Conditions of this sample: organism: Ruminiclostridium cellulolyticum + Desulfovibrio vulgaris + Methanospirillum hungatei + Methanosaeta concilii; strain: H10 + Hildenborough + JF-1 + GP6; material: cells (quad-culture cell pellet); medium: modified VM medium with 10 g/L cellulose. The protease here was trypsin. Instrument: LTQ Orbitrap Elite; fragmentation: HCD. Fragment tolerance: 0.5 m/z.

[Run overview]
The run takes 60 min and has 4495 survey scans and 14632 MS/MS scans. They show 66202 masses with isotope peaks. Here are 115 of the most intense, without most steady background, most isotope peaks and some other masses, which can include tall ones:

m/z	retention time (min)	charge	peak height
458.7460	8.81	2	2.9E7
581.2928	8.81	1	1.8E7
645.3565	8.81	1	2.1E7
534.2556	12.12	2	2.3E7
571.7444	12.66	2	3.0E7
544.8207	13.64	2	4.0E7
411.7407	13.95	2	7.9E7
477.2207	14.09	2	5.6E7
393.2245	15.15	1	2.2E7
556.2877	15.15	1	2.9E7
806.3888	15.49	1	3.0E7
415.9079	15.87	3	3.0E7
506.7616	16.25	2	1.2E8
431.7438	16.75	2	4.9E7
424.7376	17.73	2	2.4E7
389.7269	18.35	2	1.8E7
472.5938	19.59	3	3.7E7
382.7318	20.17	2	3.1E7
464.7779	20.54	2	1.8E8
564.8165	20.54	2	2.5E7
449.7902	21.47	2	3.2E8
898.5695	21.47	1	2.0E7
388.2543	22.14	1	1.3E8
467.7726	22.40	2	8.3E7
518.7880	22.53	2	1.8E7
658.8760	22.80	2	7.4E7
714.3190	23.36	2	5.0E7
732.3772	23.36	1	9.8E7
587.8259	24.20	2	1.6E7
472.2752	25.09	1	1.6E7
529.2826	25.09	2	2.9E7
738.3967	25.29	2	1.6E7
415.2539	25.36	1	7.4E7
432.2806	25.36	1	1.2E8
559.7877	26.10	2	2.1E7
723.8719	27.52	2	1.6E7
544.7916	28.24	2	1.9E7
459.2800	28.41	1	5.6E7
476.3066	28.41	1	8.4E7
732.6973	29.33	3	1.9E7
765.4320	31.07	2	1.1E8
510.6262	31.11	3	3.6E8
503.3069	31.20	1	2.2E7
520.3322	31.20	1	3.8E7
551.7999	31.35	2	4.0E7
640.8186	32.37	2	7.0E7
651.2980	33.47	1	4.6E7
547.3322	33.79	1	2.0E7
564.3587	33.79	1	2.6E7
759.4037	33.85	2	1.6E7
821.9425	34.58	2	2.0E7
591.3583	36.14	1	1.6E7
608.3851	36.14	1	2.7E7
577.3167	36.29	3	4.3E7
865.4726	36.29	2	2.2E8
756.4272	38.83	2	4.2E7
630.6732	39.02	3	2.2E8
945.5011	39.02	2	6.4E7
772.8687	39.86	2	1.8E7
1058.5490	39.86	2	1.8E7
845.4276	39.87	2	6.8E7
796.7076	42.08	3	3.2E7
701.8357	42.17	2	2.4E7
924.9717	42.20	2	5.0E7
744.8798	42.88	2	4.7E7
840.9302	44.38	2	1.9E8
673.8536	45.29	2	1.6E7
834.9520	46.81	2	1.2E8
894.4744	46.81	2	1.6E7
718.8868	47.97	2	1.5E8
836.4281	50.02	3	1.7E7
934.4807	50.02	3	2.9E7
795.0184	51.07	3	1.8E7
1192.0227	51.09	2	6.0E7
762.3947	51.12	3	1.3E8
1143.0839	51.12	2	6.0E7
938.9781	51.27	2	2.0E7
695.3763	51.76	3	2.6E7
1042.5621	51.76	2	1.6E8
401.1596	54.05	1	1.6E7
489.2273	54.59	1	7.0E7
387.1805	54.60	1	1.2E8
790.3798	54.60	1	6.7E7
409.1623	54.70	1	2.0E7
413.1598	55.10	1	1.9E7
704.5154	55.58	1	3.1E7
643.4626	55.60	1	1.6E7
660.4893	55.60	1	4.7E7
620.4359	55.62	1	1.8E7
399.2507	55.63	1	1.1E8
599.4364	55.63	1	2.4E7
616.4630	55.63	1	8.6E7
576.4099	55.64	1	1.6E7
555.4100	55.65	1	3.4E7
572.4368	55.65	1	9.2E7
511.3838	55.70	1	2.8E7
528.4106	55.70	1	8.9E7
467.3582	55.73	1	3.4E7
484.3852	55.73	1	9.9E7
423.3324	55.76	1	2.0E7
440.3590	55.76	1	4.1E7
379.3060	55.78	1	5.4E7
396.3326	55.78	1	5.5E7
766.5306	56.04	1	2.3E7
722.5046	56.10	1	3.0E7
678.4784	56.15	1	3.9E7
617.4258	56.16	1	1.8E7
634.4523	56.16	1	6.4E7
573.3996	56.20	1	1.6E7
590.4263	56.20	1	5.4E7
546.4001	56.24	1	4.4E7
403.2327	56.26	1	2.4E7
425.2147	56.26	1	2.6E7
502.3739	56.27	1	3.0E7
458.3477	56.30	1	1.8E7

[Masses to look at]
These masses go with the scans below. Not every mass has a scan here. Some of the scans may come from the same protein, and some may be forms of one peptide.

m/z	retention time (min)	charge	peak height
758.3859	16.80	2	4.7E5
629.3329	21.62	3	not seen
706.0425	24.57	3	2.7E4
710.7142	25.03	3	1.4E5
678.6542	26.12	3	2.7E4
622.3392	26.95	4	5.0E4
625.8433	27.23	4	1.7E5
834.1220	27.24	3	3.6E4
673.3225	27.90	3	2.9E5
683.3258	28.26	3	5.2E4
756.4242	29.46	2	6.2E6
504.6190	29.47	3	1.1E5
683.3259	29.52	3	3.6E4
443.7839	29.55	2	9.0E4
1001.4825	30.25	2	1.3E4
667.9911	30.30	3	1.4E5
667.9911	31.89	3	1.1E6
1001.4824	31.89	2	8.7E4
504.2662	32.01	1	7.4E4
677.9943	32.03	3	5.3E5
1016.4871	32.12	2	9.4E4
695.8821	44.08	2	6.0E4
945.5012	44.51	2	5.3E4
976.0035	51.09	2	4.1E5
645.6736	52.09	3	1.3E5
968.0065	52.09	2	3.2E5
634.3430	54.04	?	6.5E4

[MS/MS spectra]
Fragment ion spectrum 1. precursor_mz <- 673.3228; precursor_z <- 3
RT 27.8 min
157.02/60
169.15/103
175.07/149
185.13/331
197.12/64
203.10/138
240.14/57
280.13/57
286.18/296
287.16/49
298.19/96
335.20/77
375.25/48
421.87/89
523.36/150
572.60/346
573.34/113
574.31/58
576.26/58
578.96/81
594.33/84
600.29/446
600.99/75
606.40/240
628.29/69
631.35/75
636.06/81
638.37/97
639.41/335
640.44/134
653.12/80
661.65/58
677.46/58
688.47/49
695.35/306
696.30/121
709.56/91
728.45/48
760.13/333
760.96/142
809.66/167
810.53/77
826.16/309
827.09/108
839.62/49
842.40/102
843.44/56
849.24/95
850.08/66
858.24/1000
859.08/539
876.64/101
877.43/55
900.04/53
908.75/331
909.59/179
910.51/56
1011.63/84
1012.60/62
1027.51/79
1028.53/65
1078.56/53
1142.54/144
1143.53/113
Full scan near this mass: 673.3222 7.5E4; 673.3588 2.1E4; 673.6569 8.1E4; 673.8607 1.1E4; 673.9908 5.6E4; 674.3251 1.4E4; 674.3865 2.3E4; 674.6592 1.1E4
Peak identities: 523.36 is y5 | 638.37 is y6 | 695.35 is y7 | 842.40 is y8 | 421.87 is y8 2+ | 1027.51 is y11 | 1142.54 is y12 | 636.06 is y13 2+ | 709.56 is y14 2+ | 760.13 is y15 2+ | 809.66 is y16 2+ | 858.24 is y17 2+ | 572.60 is y17 3+ | 908.75 is y18 2+ | 606.40 is y18 3+ | 203.10 is b2 | 876.64 is b8 | 677.46 is y7-H2O | 185.13 is b2-H2O | 286.18 is b3-H2O | 175.07 is a2 | 573.34 is a6 | 696.30 is y7 isotope | 843.44 is y8 isotope | 1028.53 is y11 isotope | 1143.53 is y12 isotope
Top candidate: TTTPVTFKDGGAFGDGTMSK, 0.60 / TTTPVTFKDGGAFGDGTM[Oxidation]AK, 0.30

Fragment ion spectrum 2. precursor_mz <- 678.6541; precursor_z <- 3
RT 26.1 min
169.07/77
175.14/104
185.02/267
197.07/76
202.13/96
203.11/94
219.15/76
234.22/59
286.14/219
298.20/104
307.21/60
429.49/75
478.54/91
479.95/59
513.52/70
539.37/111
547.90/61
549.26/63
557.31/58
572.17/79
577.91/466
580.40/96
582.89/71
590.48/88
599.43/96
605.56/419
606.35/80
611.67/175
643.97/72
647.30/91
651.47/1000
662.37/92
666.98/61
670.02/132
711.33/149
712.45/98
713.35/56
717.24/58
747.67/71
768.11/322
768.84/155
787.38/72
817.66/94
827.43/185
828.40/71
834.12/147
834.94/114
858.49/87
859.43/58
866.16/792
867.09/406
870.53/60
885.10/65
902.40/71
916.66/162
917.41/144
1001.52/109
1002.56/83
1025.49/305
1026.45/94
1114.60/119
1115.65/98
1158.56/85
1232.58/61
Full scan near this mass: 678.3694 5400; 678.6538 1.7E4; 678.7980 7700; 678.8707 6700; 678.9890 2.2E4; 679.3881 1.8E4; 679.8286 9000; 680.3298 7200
Peak identities: 234.22 is y2 | 539.37 is y5 | 711.33 is y7 | 1158.56 is y12 | 643.97 is y13 2+ | 717.24 is y14 2+ | 768.11 is y15 2+ | 817.66 is y16 2+ | 866.16 is y17 2+ | 577.91 is y17 3+ | 916.66 is y18 2+ | 611.67 is y18 3+ | 662.37 is b13 2+ | 827.43 is b17 2+ | 605.56 is y18-H2O 3+ | 185.02 is b2-H2O | 286.14 is b3-H2O | 175.14 is a2 | 858.49 is y8 or b8-H2O
Top candidate: TTTPVTFKDGGAFGDGTM[Oxidation]SK, 0.99

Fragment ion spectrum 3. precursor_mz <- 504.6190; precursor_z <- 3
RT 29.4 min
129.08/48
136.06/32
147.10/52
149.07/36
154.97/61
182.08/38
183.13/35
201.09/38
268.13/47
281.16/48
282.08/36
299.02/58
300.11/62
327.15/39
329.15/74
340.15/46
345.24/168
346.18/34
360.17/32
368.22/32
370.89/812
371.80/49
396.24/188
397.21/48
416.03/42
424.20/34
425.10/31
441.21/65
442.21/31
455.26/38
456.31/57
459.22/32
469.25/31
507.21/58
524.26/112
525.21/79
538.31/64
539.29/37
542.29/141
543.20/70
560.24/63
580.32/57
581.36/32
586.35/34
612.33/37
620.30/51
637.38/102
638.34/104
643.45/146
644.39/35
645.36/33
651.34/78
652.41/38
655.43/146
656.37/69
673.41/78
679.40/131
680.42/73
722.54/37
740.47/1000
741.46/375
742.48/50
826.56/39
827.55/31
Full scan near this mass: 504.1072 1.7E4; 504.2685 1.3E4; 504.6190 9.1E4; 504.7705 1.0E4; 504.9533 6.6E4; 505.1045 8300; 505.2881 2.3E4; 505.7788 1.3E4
Peak identities: 147.10 is y1 | 345.24 is y3 | 586.35 is y5 | 643.45 is y6 | 740.47 is y7 | 370.89 is y7 2+ | 360.17 is b4 | 459.22 is b5 | 560.24 is b6 | 673.41 is b7 | 456.31 is y4-NH3 | 441.21 is b5-H2O | 542.29 is b6-H2O | 655.43 is b7-H2O | 644.39 is y6 isotope | 741.46 is y7 isotope
Top candidate: TNGSVTIVPGIQPTK, 0.99

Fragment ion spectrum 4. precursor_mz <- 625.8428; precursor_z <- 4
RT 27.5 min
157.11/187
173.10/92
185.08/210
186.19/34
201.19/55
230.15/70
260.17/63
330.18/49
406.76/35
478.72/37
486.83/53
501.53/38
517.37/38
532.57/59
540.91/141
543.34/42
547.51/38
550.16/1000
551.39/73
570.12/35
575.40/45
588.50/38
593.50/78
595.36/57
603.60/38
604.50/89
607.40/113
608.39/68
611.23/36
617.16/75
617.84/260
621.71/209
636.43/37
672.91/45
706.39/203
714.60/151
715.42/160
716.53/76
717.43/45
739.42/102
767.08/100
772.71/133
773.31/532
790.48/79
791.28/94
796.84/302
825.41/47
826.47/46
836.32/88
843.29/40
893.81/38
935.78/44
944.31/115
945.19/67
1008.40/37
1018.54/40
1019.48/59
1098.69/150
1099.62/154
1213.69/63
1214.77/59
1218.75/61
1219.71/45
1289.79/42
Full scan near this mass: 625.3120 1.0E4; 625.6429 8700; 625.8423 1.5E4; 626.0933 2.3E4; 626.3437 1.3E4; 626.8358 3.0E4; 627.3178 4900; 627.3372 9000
Peak identities: 260.17 is y2 | 517.37 is y4 | 1098.69 is y10 | 550.16 is y10 2+ | 1213.69 is y11 | 607.40 is y11 2+ | 714.60 is y13 2+ | 836.32 is y16 2+ | 944.31 is y18 2+ | 739.42 is y21 3+ | 772.71 is y22 3+ | 796.84 is y23 3+ | 185.08 is b2 | 825.41 is y7-H2O | 157.11 is a2 | 715.42 is y6 or b7 | 767.08 is y22-H2O 3+ or y22-NH3 3+ | 621.71 is precursor-H2O 4+ | 1214.77 is y11 isotope
Top candidate: IATVTKTN[Deamidated]GSVTIDPGTQPTKELK, 0.65

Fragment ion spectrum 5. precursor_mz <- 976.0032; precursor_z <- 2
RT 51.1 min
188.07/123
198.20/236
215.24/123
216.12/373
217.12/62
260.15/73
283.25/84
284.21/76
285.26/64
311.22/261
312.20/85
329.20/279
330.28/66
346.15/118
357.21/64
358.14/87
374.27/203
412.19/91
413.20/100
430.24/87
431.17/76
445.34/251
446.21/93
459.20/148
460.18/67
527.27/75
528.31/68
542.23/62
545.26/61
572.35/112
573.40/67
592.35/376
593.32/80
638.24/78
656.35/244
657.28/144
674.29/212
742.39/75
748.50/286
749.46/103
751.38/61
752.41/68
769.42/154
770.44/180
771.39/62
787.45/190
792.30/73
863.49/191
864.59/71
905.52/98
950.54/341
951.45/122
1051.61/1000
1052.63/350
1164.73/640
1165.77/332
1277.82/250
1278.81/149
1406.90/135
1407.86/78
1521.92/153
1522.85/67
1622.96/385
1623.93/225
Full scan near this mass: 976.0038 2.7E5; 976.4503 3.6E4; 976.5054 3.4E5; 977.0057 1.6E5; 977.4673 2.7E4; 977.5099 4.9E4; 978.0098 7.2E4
Peak identities: 260.15 is y2 | 374.27 is y3 | 445.34 is y4 | 592.35 is y5 | 748.50 is y7 | 863.49 is y8 | 950.54 is y9 | 1051.61 is y10 | 1164.73 is y11 | 1277.82 is y12 | 1406.90 is y13 | 1521.92 is y14 | 1622.96 is y15 | 216.12 is b2 | 329.20 is b3 | 430.24 is b4 | 545.26 is b5 | 674.29 is b6 | 787.45 is b7 | 357.21 is y3-NH3 | 752.41 is y14-H2O 2+ | 198.20 is b2-H2O | 311.22 is b3-H2O | 412.19 is b4-H2O | 413.20 is b4-NH3 | 527.27 is b5-H2O | 656.35 is b6-H2O | 769.42 is b7-H2O | 770.44 is b7-NH3 | 188.07 is a2 | 446.21 is y4 isotope | 593.32 is y5 isotope | 749.46 is y7 isotope | 771.39 is b7-NH3 isotope | 864.59 is y8 isotope | 951.45 is y9 isotope | 1052.63 is y10 isotope | 1165.77 is y11 isotope | 1278.81 is y12 isotope | 1407.86 is y13 isotope | 1522.85 is y14 isotope | 1623.93 is y15 isotope
Top candidate: NTITDELITSDGVFANIK, 0.99

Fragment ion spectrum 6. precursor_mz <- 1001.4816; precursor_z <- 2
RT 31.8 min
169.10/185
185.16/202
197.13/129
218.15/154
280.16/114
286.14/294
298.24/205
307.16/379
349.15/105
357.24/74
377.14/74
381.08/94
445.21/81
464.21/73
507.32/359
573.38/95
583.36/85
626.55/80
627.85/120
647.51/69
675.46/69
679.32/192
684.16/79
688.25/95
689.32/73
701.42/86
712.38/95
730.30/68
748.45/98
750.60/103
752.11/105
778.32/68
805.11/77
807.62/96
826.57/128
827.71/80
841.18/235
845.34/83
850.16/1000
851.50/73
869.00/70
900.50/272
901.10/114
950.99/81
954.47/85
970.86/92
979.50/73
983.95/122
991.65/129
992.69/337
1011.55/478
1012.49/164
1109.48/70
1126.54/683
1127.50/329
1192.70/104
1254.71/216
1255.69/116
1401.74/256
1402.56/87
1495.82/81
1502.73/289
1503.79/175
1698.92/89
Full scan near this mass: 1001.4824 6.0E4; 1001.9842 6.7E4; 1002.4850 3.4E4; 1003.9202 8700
Peak identities: 218.15 is y2 | 349.15 is y3 | 507.32 is y5 | 679.32 is y7 | 826.57 is y8 | 954.47 is y10 | 1011.55 is y11 | 1126.54 is y12 | 1254.71 is y13 | 627.85 is y13 2+ | 1401.74 is y14 | 701.42 is y14 2+ | 1502.73 is y15 | 752.11 is y15 2+ | 1698.92 is y17 | 850.16 is y17 2+ | 900.50 is y18 2+ | 950.99 is y19 2+ | 748.45 is b7 | 991.65 is b9 | 1495.82 is b15 | 1109.48 is y12-NH3 | 841.18 is y17-H2O 2+ | 185.16 is b2-H2O | 286.14 is b3-H2O | 583.36 is b6-H2O | 730.30 is b7-H2O | 573.38 is a6 | 992.69 is precursor-H2O 2+ | 827.71 is y8 isotope | 1012.49 is y11 isotope | 1127.50 is y12 isotope | 1255.69 is y13 isotope | 1402.56 is y14 isotope | 1503.79 is y15 isotope
Top candidate: TTTPVTFKDGGAFGDGTMAK, 0.99

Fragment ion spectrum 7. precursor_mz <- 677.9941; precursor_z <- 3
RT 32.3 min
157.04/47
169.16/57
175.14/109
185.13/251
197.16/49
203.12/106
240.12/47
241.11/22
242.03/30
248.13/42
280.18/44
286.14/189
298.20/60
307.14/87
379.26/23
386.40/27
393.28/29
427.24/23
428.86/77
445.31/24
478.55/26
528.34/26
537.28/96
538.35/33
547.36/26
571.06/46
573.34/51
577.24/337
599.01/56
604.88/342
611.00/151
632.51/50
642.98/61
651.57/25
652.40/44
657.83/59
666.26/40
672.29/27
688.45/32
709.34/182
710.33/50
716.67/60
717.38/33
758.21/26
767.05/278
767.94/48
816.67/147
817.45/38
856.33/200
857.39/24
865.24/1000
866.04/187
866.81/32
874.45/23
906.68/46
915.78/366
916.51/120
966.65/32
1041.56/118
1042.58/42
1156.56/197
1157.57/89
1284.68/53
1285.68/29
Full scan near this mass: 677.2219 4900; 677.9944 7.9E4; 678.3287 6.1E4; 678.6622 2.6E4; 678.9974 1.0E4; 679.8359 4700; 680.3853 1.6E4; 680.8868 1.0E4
Peak identities: 248.13 is y2 | 379.26 is y3 | 537.28 is y5 | 652.40 is y6 | 709.34 is y7 | 856.33 is y8 | 1041.56 is y11 | 1156.56 is y12 | 1284.68 is y13 | 642.98 is y13 2+ | 767.05 is y15 2+ | 816.67 is y16 2+ | 865.24 is y17 2+ | 577.24 is y17 3+ | 915.78 is y18 2+ | 611.00 is y18 3+ | 203.12 is b2 | 604.88 is y18-H2O 3+ | 185.13 is b2-H2O | 286.14 is b3-H2O | 175.14 is a2 | 573.34 is a6 | 538.35 is y5 isotope | 710.33 is y7 isotope | 857.39 is y8 isotope | 1042.58 is y11 isotope | 1157.57 is y12 isotope | 1285.68 is y13 isotope
Top candidate: TTTPVTFKDGGAFGDGTMTK, 0.99

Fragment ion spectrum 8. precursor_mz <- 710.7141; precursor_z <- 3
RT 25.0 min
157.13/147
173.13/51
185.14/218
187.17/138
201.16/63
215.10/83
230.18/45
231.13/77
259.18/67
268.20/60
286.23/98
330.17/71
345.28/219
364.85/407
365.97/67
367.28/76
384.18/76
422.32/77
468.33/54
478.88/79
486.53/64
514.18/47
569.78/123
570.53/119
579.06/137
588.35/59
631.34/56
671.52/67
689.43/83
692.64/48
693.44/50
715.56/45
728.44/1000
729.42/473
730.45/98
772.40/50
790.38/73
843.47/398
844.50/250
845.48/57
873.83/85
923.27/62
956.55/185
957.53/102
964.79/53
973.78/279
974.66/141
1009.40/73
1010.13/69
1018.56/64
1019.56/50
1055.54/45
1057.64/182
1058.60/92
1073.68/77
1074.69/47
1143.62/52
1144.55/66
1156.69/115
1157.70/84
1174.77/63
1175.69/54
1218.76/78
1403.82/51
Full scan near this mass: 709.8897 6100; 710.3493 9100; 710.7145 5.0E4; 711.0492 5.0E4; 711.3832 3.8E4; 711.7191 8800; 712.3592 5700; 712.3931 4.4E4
Peak identities: 345.28 is y3 | 173.13 is y3 2+ | 631.34 is y6 | 728.44 is y7 | 364.85 is y7 2+ | 843.47 is y8 | 422.32 is y8 2+ | 956.55 is y9 | 1057.64 is y10 | 1156.69 is y11 | 873.83 is y17 2+ | 923.27 is y18 2+ | 973.78 is y19 2+ | 185.14 is b2 | 286.23 is b3 | 715.56 is b7 | 1073.68 is b11 | 1174.77 is b12 | 230.18 is y2-H2O | 231.13 is y2-NH3 | 569.78 is y11-H2O 2+ | 268.20 is b3-H2O | 367.28 is b4-H2O | 468.33 is b5-H2O | 157.13 is a2 | 579.06 is y11 2+ or b12-H2O 2+ | 729.42 is y7 isotope | 844.50 is y8 isotope | 957.53 is y9 isotope | 1058.60 is y10 isotope | 1074.69 is b11 isotope | 1157.70 is y11 isotope | 1175.69 is b12 isotope
Top candidate: IATVTKTN[Deamidated]GSVTIDPGTQPTK, 0.90

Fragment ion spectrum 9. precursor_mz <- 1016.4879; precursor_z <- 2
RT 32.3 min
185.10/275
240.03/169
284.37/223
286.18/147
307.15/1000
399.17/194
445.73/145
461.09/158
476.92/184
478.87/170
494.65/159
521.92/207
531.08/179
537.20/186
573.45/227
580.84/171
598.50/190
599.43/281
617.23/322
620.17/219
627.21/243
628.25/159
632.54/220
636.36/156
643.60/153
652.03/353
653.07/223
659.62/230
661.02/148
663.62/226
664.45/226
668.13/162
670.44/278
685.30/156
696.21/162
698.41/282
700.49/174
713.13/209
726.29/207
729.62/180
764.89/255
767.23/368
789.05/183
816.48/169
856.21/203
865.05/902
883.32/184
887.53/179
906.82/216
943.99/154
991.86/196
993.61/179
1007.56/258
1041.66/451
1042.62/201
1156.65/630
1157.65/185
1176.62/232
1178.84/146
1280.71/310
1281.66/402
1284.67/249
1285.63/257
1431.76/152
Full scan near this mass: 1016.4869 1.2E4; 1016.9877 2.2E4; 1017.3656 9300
The same neutral mass as scan 7, at another charge and at about the same time. Recurring here: scan 7's y5, y6, y11, y12, y13, y15 2+, y16 2+ and y17 2+.
Peak identities: 537.20 is y5 | 652.03 is y6 | 1041.66 is y11 | 1156.65 is y12 | 1284.67 is y13 | 1431.76 is y14 | 767.23 is y15 2+ | 816.48 is y16 2+ | 865.05 is y17 2+ | 1176.62 is b12 | 185.10 is b2-H2O | 286.18 is b3-H2O | 573.45 is a6 | 856.21 is y8 or y17-H2O 2+ | 1007.56 is precursor-H2O 2+ | 1042.62 is y11 isotope | 1157.65 is y12 isotope
Top candidate: TTTPVTFKDGGAFGDGTMTK, 0.99

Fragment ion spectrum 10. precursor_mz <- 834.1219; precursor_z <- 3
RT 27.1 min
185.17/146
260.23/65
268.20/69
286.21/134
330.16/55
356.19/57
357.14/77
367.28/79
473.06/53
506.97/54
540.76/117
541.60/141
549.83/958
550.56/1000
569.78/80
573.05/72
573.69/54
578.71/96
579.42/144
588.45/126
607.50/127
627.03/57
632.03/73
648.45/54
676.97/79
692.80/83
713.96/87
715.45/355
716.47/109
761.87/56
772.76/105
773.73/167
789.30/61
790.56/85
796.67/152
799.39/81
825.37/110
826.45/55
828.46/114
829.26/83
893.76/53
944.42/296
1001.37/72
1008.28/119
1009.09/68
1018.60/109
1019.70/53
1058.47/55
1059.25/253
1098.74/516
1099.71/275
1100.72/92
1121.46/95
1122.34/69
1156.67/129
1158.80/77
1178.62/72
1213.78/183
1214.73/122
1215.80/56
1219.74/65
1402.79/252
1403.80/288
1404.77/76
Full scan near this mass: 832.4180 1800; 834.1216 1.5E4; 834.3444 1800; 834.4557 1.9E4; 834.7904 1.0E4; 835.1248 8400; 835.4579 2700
Compared with scan 8, this peptide measures about 370.22 Da heavier. The peaks in common include scan 8's b2 and b3. Moved by the same mass, divided by the ion's charge: that scan's y7 to 1098.74 (y10 here), y7 2+ to 549.83 (y10 2+ here), y8 to 1213.78 (y11 here), y8 2+ to 607.50 (y11 2+ here), y17 2+ to 1058.47 (y20 2+ here).
Peak identities: 260.23 is y2 | 1098.74 is y10 | 549.83 is y10 2+ | 1213.78 is y11 | 607.50 is y11 2+ | 1008.28 is y19 2+ | 1058.47 is y20 2+ | 1158.80 is y22 2+ | 772.76 is y22 3+ | 796.67 is y23 3+ | 185.17 is b2 | 286.21 is b3 | 1402.79 is b14 | 1121.46 is b22 2+ | 268.20 is b3-H2O | 367.28 is b4-H2O | 1156.67 is b12-H2O | 715.45 is y6 or b7 | 944.42 is y18 2+ or y8 | 828.46 is precursor-H2O 3+ | 1099.71 is y10 isotope | 1214.73 is y11 isotope
Top candidate: IATVTKTN[Deamidated]GSVTIDPGTQPTKELK, 0.75

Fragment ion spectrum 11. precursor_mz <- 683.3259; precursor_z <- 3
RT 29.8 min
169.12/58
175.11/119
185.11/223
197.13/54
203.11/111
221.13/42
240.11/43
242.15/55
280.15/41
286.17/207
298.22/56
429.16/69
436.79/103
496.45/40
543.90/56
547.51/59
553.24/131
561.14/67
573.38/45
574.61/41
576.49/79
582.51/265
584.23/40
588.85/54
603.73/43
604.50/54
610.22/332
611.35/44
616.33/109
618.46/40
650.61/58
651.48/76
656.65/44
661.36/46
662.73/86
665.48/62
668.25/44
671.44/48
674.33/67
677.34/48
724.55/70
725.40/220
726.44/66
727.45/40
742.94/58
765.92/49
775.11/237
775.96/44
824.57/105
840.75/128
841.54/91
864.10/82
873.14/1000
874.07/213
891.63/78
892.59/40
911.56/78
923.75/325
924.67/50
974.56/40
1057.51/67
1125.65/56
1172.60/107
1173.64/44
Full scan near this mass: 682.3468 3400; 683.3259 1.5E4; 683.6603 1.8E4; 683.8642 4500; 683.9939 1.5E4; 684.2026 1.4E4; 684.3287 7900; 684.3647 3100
Against scan 9, this peptide measures about 15.99 Da heavier. Shifted by that mass, divided by the ion's charge: that scan's y5 to 553.24, y6 to 668.25, y11 to 1057.51, y12 to 1172.60, y15 2+ to 775.11.
Peak identities: 553.24 is y5 | 668.25 is y6 | 725.40 is y7 | 436.79 is y8 2+ | 1057.51 is y11 | 1172.60 is y12 | 724.55 is y14 2+ | 775.11 is y15 2+ | 824.57 is y16 2+ | 873.14 is y17 2+ | 582.51 is y17 3+ | 923.75 is y18 2+ | 616.33 is y18 3+ | 203.11 is b2 | 588.85 is b12 2+ | 662.73 is b13 2+ | 864.10 is y17-H2O 2+ | 610.22 is y18-H2O 3+ | 185.11 is b2-H2O | 286.17 is b3-H2O | 175.11 is a2 | 726.44 is y7 isotope | 1173.64 is y12 isotope
Top candidate: TTTPVTFKDGGAFGDGTM[Oxidation]TK, 0.99

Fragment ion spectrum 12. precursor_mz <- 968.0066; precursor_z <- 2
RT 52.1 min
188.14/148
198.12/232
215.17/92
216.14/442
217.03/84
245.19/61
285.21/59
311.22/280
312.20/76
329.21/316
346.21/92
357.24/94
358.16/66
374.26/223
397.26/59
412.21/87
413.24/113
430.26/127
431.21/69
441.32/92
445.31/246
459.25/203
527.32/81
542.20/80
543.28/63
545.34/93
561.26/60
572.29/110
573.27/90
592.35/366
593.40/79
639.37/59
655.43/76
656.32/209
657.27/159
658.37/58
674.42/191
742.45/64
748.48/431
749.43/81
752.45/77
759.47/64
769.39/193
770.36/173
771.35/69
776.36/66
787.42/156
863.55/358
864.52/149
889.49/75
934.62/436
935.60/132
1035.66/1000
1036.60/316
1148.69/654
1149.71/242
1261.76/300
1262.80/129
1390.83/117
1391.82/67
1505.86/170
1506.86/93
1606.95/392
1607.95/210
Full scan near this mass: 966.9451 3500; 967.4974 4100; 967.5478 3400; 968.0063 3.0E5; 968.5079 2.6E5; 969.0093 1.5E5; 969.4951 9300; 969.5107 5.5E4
Peak identities: 374.26 is y3 | 445.31 is y4 | 592.35 is y5 | 748.48 is y7 | 863.55 is y8 | 934.62 is y9 | 1035.66 is y10 | 1148.69 is y11 | 1261.76 is y12 | 1390.83 is y13 | 1505.86 is y14 | 1606.95 is y15 | 216.14 is b2 | 329.21 is b3 | 430.26 is b4 | 545.34 is b5 | 787.42 is b7 | 357.24 is y3-NH3 | 198.12 is b2-H2O | 311.22 is b3-H2O | 412.21 is b4-H2O | 413.24 is b4-NH3 | 527.32 is b5-H2O | 656.32 is b6-H2O | 769.39 is b7-H2O | 188.14 is a2 | 759.47 is a7 | 674.42 is b6 or y6-NH3 | 593.40 is y5 isotope | 749.43 is y7 isotope | 864.52 is y8 isotope | 935.60 is y9 isotope | 1036.60 is y10 isotope | 1149.71 is y11 isotope | 1262.80 is y12 isotope | 1391.82 is y13 isotope | 1506.86 is y14 isotope | 1607.95 is y15 isotope
Top candidate: NTITDELITADGVFANIK, 0.99

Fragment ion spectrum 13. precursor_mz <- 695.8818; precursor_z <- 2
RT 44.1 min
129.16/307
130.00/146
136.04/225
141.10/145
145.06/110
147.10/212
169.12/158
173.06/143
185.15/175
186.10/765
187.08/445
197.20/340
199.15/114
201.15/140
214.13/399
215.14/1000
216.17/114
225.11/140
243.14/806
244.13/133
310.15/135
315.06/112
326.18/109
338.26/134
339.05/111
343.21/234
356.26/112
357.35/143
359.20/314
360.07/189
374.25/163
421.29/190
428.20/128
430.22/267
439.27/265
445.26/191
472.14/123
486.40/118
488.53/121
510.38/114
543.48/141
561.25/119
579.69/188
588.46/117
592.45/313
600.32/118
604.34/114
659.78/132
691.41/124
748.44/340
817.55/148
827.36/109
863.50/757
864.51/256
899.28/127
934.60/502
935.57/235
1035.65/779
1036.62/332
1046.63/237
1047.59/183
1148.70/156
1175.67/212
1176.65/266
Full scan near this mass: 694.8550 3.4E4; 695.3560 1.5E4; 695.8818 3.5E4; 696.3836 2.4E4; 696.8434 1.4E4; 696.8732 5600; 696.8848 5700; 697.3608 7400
Against scan 12, the neutral mass is about 544.25 Da lighter. The peaks in common include scan 12's y3, y4, y5, y7, y8, y9, y10 and y11. Shifted by that mass: scan 12's b7 to 243.14 (b2 here).
Peak identities: 147.10 is y1 | 374.25 is y3 | 445.26 is y4 | 592.45 is y5 | 691.41 is y6 | 748.44 is y7 | 863.50 is y8 | 934.60 is y9 | 1035.65 is y10 | 1148.70 is y11 | 243.14 is b2 | 356.26 is b3 | 129.16 is y1-H2O | 225.11 is b2-H2O | 338.26 is b3-H2O | 439.27 is b4-H2O | 510.38 is b5-H2O | 215.14 is a2 | 864.51 is y8 isotope | 935.57 is y9 isotope | 1036.62 is y10 isotope
Top candidate: ELITADGVFANIK, 0.99

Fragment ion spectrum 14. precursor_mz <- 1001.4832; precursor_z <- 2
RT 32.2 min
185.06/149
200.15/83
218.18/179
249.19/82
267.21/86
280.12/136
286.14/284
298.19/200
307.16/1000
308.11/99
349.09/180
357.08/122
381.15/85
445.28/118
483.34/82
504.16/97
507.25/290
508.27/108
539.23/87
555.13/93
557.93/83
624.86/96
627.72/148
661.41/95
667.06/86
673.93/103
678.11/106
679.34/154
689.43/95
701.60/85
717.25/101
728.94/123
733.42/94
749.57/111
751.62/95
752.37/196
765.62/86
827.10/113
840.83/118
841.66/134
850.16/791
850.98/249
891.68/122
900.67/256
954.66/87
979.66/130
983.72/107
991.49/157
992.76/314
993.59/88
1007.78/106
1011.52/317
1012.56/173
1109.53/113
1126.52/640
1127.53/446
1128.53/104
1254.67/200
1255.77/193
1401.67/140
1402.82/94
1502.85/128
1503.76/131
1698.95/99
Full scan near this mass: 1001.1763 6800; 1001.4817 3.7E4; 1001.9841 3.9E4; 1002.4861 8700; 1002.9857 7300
The same precursor as scan 6 and at about the same time. The peaks in common include scan 6's y12, y13, y14, y14 2+, y15, y17, y17 2+ and y18 2+.
Peak identities: 218.18 is y2 | 349.09 is y3 | 507.25 is y5 | 679.34 is y7 | 1011.52 is y11 | 1126.52 is y12 | 1254.67 is y13 | 1401.67 is y14 | 701.60 is y14 2+ | 1502.85 is y15 | 1698.95 is y17 | 850.16 is y17 2+ | 900.67 is y18 2+ | 991.49 is b9 | 200.15 is y2-H2O | 661.41 is y7-H2O | 1109.53 is y12-NH3 | 185.06 is b2-H2O | 286.14 is b3-H2O | 992.76 is precursor-H2O 2+ | 508.27 is y5 isotope | 1012.56 is y11 isotope | 1127.53 is y12 isotope | 1255.77 is y13 isotope | 1402.82 is y14 isotope | 1503.76 is y15 isotope
Top candidate: TTTPVTFKDGGAFGDGTMAK, 0.99

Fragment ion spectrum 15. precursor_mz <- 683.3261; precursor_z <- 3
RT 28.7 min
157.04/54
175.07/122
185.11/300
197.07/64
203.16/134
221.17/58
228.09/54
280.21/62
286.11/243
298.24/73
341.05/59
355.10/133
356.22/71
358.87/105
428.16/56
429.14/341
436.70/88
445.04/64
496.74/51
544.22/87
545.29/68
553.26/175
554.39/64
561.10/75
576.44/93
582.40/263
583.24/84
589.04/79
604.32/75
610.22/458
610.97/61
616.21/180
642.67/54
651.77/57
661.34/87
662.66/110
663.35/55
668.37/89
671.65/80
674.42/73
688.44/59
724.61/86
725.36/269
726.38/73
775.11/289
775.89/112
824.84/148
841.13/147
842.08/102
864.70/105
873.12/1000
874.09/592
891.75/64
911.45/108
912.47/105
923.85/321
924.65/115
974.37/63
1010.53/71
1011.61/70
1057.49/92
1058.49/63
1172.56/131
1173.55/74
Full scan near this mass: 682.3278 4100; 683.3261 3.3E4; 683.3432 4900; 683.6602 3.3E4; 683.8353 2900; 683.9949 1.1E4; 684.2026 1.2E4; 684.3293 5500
Same precursor as scan 11. Shared peaks include that scan's y12, y14 2+, y15 2+, y16 2+, y17 2+, y17 3+, y18 2+ and y18 3+.
Peak identities: 553.26 is y5 | 668.37 is y6 | 725.36 is y7 | 436.70 is y8 2+ | 1057.49 is y11 | 1172.56 is y12 | 724.61 is y14 2+ | 775.11 is y15 2+ | 824.84 is y16 2+ | 873.12 is y17 2+ | 582.40 is y17 3+ | 923.85 is y18 2+ | 616.21 is y18 3+ | 203.16 is b2 | 589.04 is b12 2+ | 662.66 is b13 2+ | 610.22 is y18-H2O 3+ | 185.11 is b2-H2O | 286.11 is b3-H2O | 175.07 is a2 | 544.22 is b11-H2O 2+ or y16-H2O 3+ | 554.39 is y5 isotope | 726.38 is y7 isotope | 1058.49 is y11 isotope | 1173.55 is y12 isotope
Top candidate: TTTPVTFKDGGAFGDGTM[Oxidation]TK, 0.99

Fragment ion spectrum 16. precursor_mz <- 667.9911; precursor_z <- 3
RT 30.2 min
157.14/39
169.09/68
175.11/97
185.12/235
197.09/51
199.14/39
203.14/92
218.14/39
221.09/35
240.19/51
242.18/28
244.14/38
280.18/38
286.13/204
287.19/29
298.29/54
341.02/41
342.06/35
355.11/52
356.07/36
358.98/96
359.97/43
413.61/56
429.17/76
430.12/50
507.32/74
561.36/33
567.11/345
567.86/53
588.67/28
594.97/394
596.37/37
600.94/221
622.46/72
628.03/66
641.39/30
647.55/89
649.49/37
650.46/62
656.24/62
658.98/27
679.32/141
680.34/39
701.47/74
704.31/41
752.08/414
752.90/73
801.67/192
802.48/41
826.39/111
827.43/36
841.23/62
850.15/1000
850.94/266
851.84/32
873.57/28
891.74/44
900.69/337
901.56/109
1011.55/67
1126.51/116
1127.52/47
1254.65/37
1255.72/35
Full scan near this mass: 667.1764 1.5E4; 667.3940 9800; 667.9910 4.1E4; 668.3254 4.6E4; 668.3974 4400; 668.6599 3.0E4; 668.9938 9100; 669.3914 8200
Same neutral mass as scan 14, at another charge, but 2 min earlier. The peaks in common include that scan's y5, y7, y11, y12, y13, y14 2+, y17 2+ and y18 2+.
Peak identities: 218.14 is y2 | 507.32 is y5 | 622.46 is y6 | 679.32 is y7 | 826.39 is y8 | 1011.55 is y11 | 1126.51 is y12 | 1254.65 is y13 | 701.47 is y14 2+ | 752.08 is y15 2+ | 801.67 is y16 2+ | 850.15 is y17 2+ | 567.11 is y17 3+ | 900.69 is y18 2+ | 600.94 is y18 3+ | 203.14 is b2 | 185.12 is b2-H2O | 286.13 is b3-H2O | 175.11 is a2 or y3 2+ | 680.34 is y7 isotope | 1127.52 is y12 isotope | 1255.72 is y13 isotope
Top candidate: TTTPVTFKDGGAFGDGTMAK, 0.99

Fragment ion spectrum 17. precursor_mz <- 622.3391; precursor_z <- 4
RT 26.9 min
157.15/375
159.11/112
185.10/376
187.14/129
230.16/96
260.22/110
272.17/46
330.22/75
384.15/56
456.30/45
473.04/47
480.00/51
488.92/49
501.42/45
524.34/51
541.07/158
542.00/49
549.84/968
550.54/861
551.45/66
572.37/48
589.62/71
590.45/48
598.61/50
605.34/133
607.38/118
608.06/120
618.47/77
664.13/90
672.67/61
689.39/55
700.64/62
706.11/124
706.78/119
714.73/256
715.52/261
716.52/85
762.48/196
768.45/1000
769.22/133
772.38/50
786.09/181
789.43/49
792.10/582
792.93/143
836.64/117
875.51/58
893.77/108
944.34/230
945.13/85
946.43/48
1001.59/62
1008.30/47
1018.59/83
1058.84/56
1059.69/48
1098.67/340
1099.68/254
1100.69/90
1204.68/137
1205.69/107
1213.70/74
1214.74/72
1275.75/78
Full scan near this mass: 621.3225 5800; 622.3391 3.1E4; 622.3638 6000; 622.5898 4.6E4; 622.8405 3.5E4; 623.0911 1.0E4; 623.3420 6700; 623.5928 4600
Peak identities: 260.22 is y2 | 618.47 is y5 | 715.52 is y6 | 473.04 is y8 2+ | 1001.59 is y9 | 501.42 is y9 2+ | 1098.67 is y10 | 549.84 is y10 2+ | 1213.70 is y11 | 607.38 is y11 2+ | 664.13 is y12 2+ | 714.73 is y13 2+ | 893.77 is y17 2+ | 1008.30 is y19 2+ | 1058.84 is y20 2+ | 768.45 is y22 3+ | 792.10 is y23 3+ | 185.10 is b2 | 272.17 is b3 | 157.15 is a2 | 944.34 is y18 2+ or y8 | 716.52 is y6 isotope | 1099.68 is y10 isotope
Top candidate: IASVTKTN[Deamidated]GSVTIDPGTQPTKELK, 0.65

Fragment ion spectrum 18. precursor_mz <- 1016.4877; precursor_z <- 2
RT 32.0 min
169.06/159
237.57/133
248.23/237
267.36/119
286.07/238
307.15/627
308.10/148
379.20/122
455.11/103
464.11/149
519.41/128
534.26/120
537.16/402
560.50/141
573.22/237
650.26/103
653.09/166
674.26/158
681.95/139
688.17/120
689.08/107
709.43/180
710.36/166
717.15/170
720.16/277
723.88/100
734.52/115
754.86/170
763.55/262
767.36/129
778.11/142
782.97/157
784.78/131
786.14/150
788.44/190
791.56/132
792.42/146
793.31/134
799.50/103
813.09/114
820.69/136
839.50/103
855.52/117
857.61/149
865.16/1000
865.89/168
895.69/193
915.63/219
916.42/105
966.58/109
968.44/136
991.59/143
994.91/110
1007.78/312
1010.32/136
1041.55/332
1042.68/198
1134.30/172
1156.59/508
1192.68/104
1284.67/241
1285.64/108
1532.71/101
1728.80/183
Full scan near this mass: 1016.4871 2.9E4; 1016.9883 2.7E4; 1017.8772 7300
Same neutral mass as scan 7, at another charge and at about the same time. Shared peaks include that scan's y3, y5, y7, y11, y12, y13, y17 2+ and y18 2+.
Peak identities: 248.23 is y2 | 379.20 is y3 | 537.16 is y5 | 709.43 is y7 | 1041.55 is y11 | 1156.59 is y12 | 1284.67 is y13 | 1532.71 is y15 | 1728.80 is y17 | 865.16 is y17 2+ | 915.63 is y18 2+ | 991.59 is b9 | 519.41 is y5-H2O | 839.50 is y8-NH3 | 1007.78 is precursor-H2O 2+ | 1042.68 is y11 isotope | 1285.64 is y13 isotope
Top candidate: TTTPVTFKDGGAFGDGTMTK, 0.99

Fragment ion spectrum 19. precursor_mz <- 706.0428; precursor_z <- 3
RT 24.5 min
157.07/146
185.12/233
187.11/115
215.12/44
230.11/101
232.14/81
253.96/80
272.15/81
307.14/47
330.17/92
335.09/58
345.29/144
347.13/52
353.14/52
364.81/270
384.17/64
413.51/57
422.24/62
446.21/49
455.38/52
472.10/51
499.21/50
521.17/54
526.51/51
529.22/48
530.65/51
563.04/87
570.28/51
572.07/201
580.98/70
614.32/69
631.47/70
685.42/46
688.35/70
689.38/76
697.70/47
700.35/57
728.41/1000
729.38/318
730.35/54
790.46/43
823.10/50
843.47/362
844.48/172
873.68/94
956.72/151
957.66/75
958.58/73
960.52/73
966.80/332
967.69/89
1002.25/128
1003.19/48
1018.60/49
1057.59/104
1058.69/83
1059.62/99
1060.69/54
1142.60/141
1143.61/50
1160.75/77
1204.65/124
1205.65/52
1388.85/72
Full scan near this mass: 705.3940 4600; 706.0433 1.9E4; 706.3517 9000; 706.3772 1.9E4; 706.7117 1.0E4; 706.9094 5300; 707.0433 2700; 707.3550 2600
Peak identities: 345.29 is y3 | 631.47 is y6 | 728.41 is y7 | 364.81 is y7 2+ | 843.47 is y8 | 422.24 is y8 2+ | 956.72 is y9 | 1057.59 is y10 | 873.68 is y17 2+ | 966.80 is y19 2+ | 1002.25 is y20 2+ | 185.12 is b2 | 272.15 is b3 | 960.52 is b10 | 1059.62 is b11 | 1160.75 is b12 | 580.98 is b12 2+ | 1388.85 is b14 | 230.11 is y2-H2O | 614.32 is y6-NH3 | 1142.60 is b12-H2O | 572.07 is b12-H2O 2+ | 729.38 is y7 isotope | 844.48 is y8 isotope | 957.66 is y9 isotope | 1058.69 is y10 isotope | 1060.69 is b11 isotope
Top candidate: IASVTKTN[Deamidated]GSVTIDPGTQPTK, 0.90

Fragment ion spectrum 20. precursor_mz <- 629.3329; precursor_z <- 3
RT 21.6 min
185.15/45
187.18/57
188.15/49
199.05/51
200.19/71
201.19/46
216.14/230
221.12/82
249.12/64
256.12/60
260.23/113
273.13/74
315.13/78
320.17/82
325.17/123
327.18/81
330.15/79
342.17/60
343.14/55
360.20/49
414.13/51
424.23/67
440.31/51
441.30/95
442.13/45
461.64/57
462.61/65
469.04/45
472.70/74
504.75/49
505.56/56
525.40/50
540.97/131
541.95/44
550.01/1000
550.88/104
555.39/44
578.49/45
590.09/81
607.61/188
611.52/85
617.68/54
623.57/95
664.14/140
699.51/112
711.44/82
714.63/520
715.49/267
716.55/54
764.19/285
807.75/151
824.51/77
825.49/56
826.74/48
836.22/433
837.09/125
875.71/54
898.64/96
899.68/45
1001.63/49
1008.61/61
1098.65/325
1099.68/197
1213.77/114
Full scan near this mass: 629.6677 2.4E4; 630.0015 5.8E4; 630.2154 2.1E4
Peak identities: 260.23 is y2 | 715.49 is y6 | 1001.63 is y9 | 1098.65 is y10 | 550.01 is y10 2+ | 1213.77 is y11 | 607.61 is y11 2+ | 664.14 is y12 2+ | 714.63 is y13 2+ | 764.19 is y14 2+ | 807.75 is y15 2+ | 836.22 is y16 2+ | 216.14 is b2 | 273.13 is b3 | 360.20 is b4 | 540.97 is y10-H2O 2+ | 199.05 is b2-NH3 | 256.12 is b3-NH3 | 342.17 is b4-H2O | 441.30 is b5-H2O | 623.57 is precursor-H2O 3+ | 716.55 is y6 isotope | 1099.68 is y10 isotope
Top candidate: TNGSVTIDPGTQPTKELK, 0.99

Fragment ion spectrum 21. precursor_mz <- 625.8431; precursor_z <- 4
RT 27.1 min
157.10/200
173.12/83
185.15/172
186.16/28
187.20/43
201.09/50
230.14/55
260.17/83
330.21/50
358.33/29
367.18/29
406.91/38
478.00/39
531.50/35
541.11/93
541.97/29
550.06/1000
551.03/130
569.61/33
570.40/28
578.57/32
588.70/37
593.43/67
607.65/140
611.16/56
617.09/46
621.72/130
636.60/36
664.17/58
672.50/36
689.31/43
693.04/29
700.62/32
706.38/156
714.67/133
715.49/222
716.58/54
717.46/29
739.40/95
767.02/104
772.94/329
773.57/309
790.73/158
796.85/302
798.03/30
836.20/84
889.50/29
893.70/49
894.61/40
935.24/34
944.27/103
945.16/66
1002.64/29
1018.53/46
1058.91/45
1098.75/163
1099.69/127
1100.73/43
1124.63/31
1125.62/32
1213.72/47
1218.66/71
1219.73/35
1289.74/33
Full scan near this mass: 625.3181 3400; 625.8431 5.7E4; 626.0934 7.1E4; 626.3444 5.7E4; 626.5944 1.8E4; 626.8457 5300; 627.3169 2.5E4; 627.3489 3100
Peak identities: 260.17 is y2 | 1098.75 is y10 | 550.06 is y10 2+ | 1213.72 is y11 | 607.65 is y11 2+ | 714.67 is y13 2+ | 836.20 is y16 2+ | 944.27 is y18 2+ | 739.40 is y21 3+ | 772.94 is y22 3+ | 796.85 is y23 3+ | 185.15 is b2 | 367.18 is b4-H2O | 157.10 is a2 | 715.49 is y6 or b7 | 621.72 is precursor-H2O 4+ | 1099.69 is y10 isotope
Top candidate: IATVTKTN[Deamidated]GSVTIDPGTQPTKELK, 0.45 / IATVTKTNGSVTIDPGTQ[Deamidated]PTKELK, 0.35

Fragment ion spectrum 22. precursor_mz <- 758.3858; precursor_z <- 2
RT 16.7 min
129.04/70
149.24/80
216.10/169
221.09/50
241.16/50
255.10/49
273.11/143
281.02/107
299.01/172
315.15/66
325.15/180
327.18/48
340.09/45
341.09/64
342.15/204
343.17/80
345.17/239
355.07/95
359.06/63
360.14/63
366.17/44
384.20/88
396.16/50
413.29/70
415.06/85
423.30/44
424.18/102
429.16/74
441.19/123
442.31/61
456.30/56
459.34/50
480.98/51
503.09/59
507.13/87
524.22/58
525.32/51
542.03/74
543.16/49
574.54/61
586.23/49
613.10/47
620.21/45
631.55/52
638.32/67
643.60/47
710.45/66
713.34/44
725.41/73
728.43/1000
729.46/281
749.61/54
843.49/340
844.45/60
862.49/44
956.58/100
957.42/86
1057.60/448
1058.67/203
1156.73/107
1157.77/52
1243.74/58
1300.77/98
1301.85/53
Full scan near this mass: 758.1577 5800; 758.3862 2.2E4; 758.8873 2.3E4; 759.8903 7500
Relative to scan 20, this peptide measures about 370.22 Da lighter. Shared peaks include that scan's b2 and b3. Shifted by that mass: scan 20's y6 to 345.17 (y3 here), y10 to 728.43 (y7 here), y11 to 843.49 (y8 here).
Peak identities: 345.17 is y3 | 728.43 is y7 | 843.49 is y8 | 956.58 is y9 | 1057.60 is y10 | 1156.73 is y11 | 1243.74 is y12 | 1300.77 is y13 | 216.10 is b2 | 273.11 is b3 | 459.34 is b5 | 327.18 is y3-H2O | 456.30 is y4-NH3 | 710.45 is y7-H2O | 255.10 is b3-H2O | 342.15 is b4-H2O | 441.19 is b5-H2O | 749.61 is precursor-H2O 2+ | 729.46 is y7 isotope | 844.45 is y8 isotope | 1058.67 is y10 isotope | 1157.77 is y11 isotope | 1301.85 is y13 isotope
Top candidate: TNGSVTIDPGTQPTK, 0.99

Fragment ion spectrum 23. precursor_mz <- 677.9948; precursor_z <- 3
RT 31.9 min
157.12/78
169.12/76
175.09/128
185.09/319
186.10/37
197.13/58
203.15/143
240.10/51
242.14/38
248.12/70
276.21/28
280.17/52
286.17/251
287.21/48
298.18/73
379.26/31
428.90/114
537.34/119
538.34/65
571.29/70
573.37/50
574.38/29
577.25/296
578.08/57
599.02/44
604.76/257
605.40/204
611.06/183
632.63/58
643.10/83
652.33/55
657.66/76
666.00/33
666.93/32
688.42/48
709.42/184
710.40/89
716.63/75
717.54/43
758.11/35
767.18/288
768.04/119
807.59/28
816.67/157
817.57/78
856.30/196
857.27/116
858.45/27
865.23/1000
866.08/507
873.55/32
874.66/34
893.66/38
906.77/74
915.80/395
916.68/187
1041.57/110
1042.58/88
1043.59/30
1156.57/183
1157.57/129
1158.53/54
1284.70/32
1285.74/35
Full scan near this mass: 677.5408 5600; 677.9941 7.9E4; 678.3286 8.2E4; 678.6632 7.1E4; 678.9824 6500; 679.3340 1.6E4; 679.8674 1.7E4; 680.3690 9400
The same neutral mass as scan 9, in a different charge state and at about the same time. Shared peaks include scan 9's y5, y6, y11, y12, y13, y15 2+, y16 2+ and y17 2+.
Peak identities: 248.12 is y2 | 379.26 is y3 | 537.34 is y5 | 652.33 is y6 | 709.42 is y7 | 1041.57 is y11 | 1156.57 is y12 | 1284.70 is y13 | 643.10 is y13 2+ | 716.63 is y14 2+ | 767.18 is y15 2+ | 816.67 is y16 2+ | 865.23 is y17 2+ | 577.25 is y17 3+ | 915.80 is y18 2+ | 611.06 is y18 3+ | 203.15 is b2 | 807.59 is y16-H2O 2+ | 185.09 is b2-H2O | 286.17 is b3-H2O | 175.09 is a2 | 276.21 is a3 | 573.37 is a6 | 428.90 is y8 2+ or y13 3+ | 856.30 is y8 or y17-H2O 2+ | 710.40 is y7 isotope | 1042.58 is y11 isotope | 1157.57 is y12 isotope
Top candidate: TTTPVTFKDGGAFGDGTMTK, 0.99

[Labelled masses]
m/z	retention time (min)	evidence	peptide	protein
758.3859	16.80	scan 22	TNGSVTIDPGTQPTK	Cellulosome anchoring protein cohesin region (B8I7V0)
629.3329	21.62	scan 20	TNGSVTIDPGTQPTKELK	Cellulosome anchoring protein cohesin region (B8I7V0)
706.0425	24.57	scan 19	IASVTKTN[Deamidated]GSVTIDPGTQPTK	Cellulosome anchoring protein cohesin region (B8I7V0)
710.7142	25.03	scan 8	IATVTKTN[Deamidated]GSVTIDPGTQPTK	Cellulosome anchoring protein cohesin region (B8I7V0)
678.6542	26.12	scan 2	TTTPVTFKDGGAFGDGTM[Oxidation]SK	Cellulosome anchoring protein cohesin region (B8I7V0)
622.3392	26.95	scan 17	IASVTKTN[Deamidated]GSVTIDPGTQPTKELK (uncertain)	Cellulosome anchoring protein cohesin region (B8I7V0), if the peptide is right
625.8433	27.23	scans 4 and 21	IATVTKTN[Deamidated]GSVTIDPGTQPTKELK (uncertain)	Cellulosome anchoring protein cohesin region (B8I7V0), if the peptide is right
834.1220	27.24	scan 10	IATVTKTN[Deamidated]GSVTIDPGTQPTKELK (uncertain)	Cellulosome anchoring protein cohesin region (B8I7V0), if the peptide is right
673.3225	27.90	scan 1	TTTPVTFKDGGAFGDGTMSK (uncertain)	Cellulosome anchoring protein cohesin region (B8I7V0), if the peptide is right
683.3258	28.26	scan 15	TTTPVTFKDGGAFGDGTM[Oxidation]TK	Cellulosome anchoring protein cohesin region (B8I7V0)
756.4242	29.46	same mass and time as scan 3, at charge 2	TNGSVTIVPGIQPTK	Cellulosome anchoring protein cohesin region (B8I7V0)
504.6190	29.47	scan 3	TNGSVTIVPGIQPTK	Cellulosome anchoring protein cohesin region (B8I7V0)
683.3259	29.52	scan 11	TTTPVTFKDGGAFGDGTM[Oxidation]TK	Cellulosome anchoring protein cohesin region (B8I7V0)
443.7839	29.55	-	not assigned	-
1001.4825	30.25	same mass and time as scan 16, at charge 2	TTTPVTFKDGGAFGDGTMAK	Cellulosome anchoring protein cohesin region (B8I7V0)
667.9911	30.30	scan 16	TTTPVTFKDGGAFGDGTMAK	Cellulosome anchoring protein cohesin region (B8I7V0)
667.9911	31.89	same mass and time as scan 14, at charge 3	TTTPVTFKDGGAFGDGTMAK	Cellulosome anchoring protein cohesin region (B8I7V0)
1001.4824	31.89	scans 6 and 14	TTTPVTFKDGGAFGDGTMAK	Cellulosome anchoring protein cohesin region (B8I7V0)
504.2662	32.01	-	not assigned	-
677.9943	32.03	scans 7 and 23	TTTPVTFKDGGAFGDGTMTK	Cellulosome anchoring protein cohesin region (B8I7V0)
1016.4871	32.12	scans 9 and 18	TTTPVTFKDGGAFGDGTMTK	Cellulosome anchoring protein cohesin region (B8I7V0)
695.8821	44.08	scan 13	ELITADGVFANIK	Cellulosome anchoring protein cohesin region (B8I7V0)
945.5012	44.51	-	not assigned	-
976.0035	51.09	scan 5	NTITDELITSDGVFANIK	Cellulosome anchoring protein cohesin region (B8I7V0)
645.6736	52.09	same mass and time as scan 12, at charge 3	NTITDELITADGVFANIK	Cellulosome anchoring protein cohesin region (B8I7V0)
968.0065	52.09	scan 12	NTITDELITADGVFANIK	Cellulosome anchoring protein cohesin region (B8I7V0)
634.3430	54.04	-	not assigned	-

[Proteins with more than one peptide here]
- Scans 2, 3, 5, 6, 7, 8, 9, 11, 12, 13, 14, 15, 16, 18, 19, 20, 22 and 23: 11 peptides of Cellulosome anchoring protein cohesin region (Ccel_0728, B8I7V0). These scans cover residues 366-383, 393-436, 513-530, 540-580, 687-706 and 860-874 of its 1546 residues. Scans 1, 4, 10, 17 and 21 may belong here too.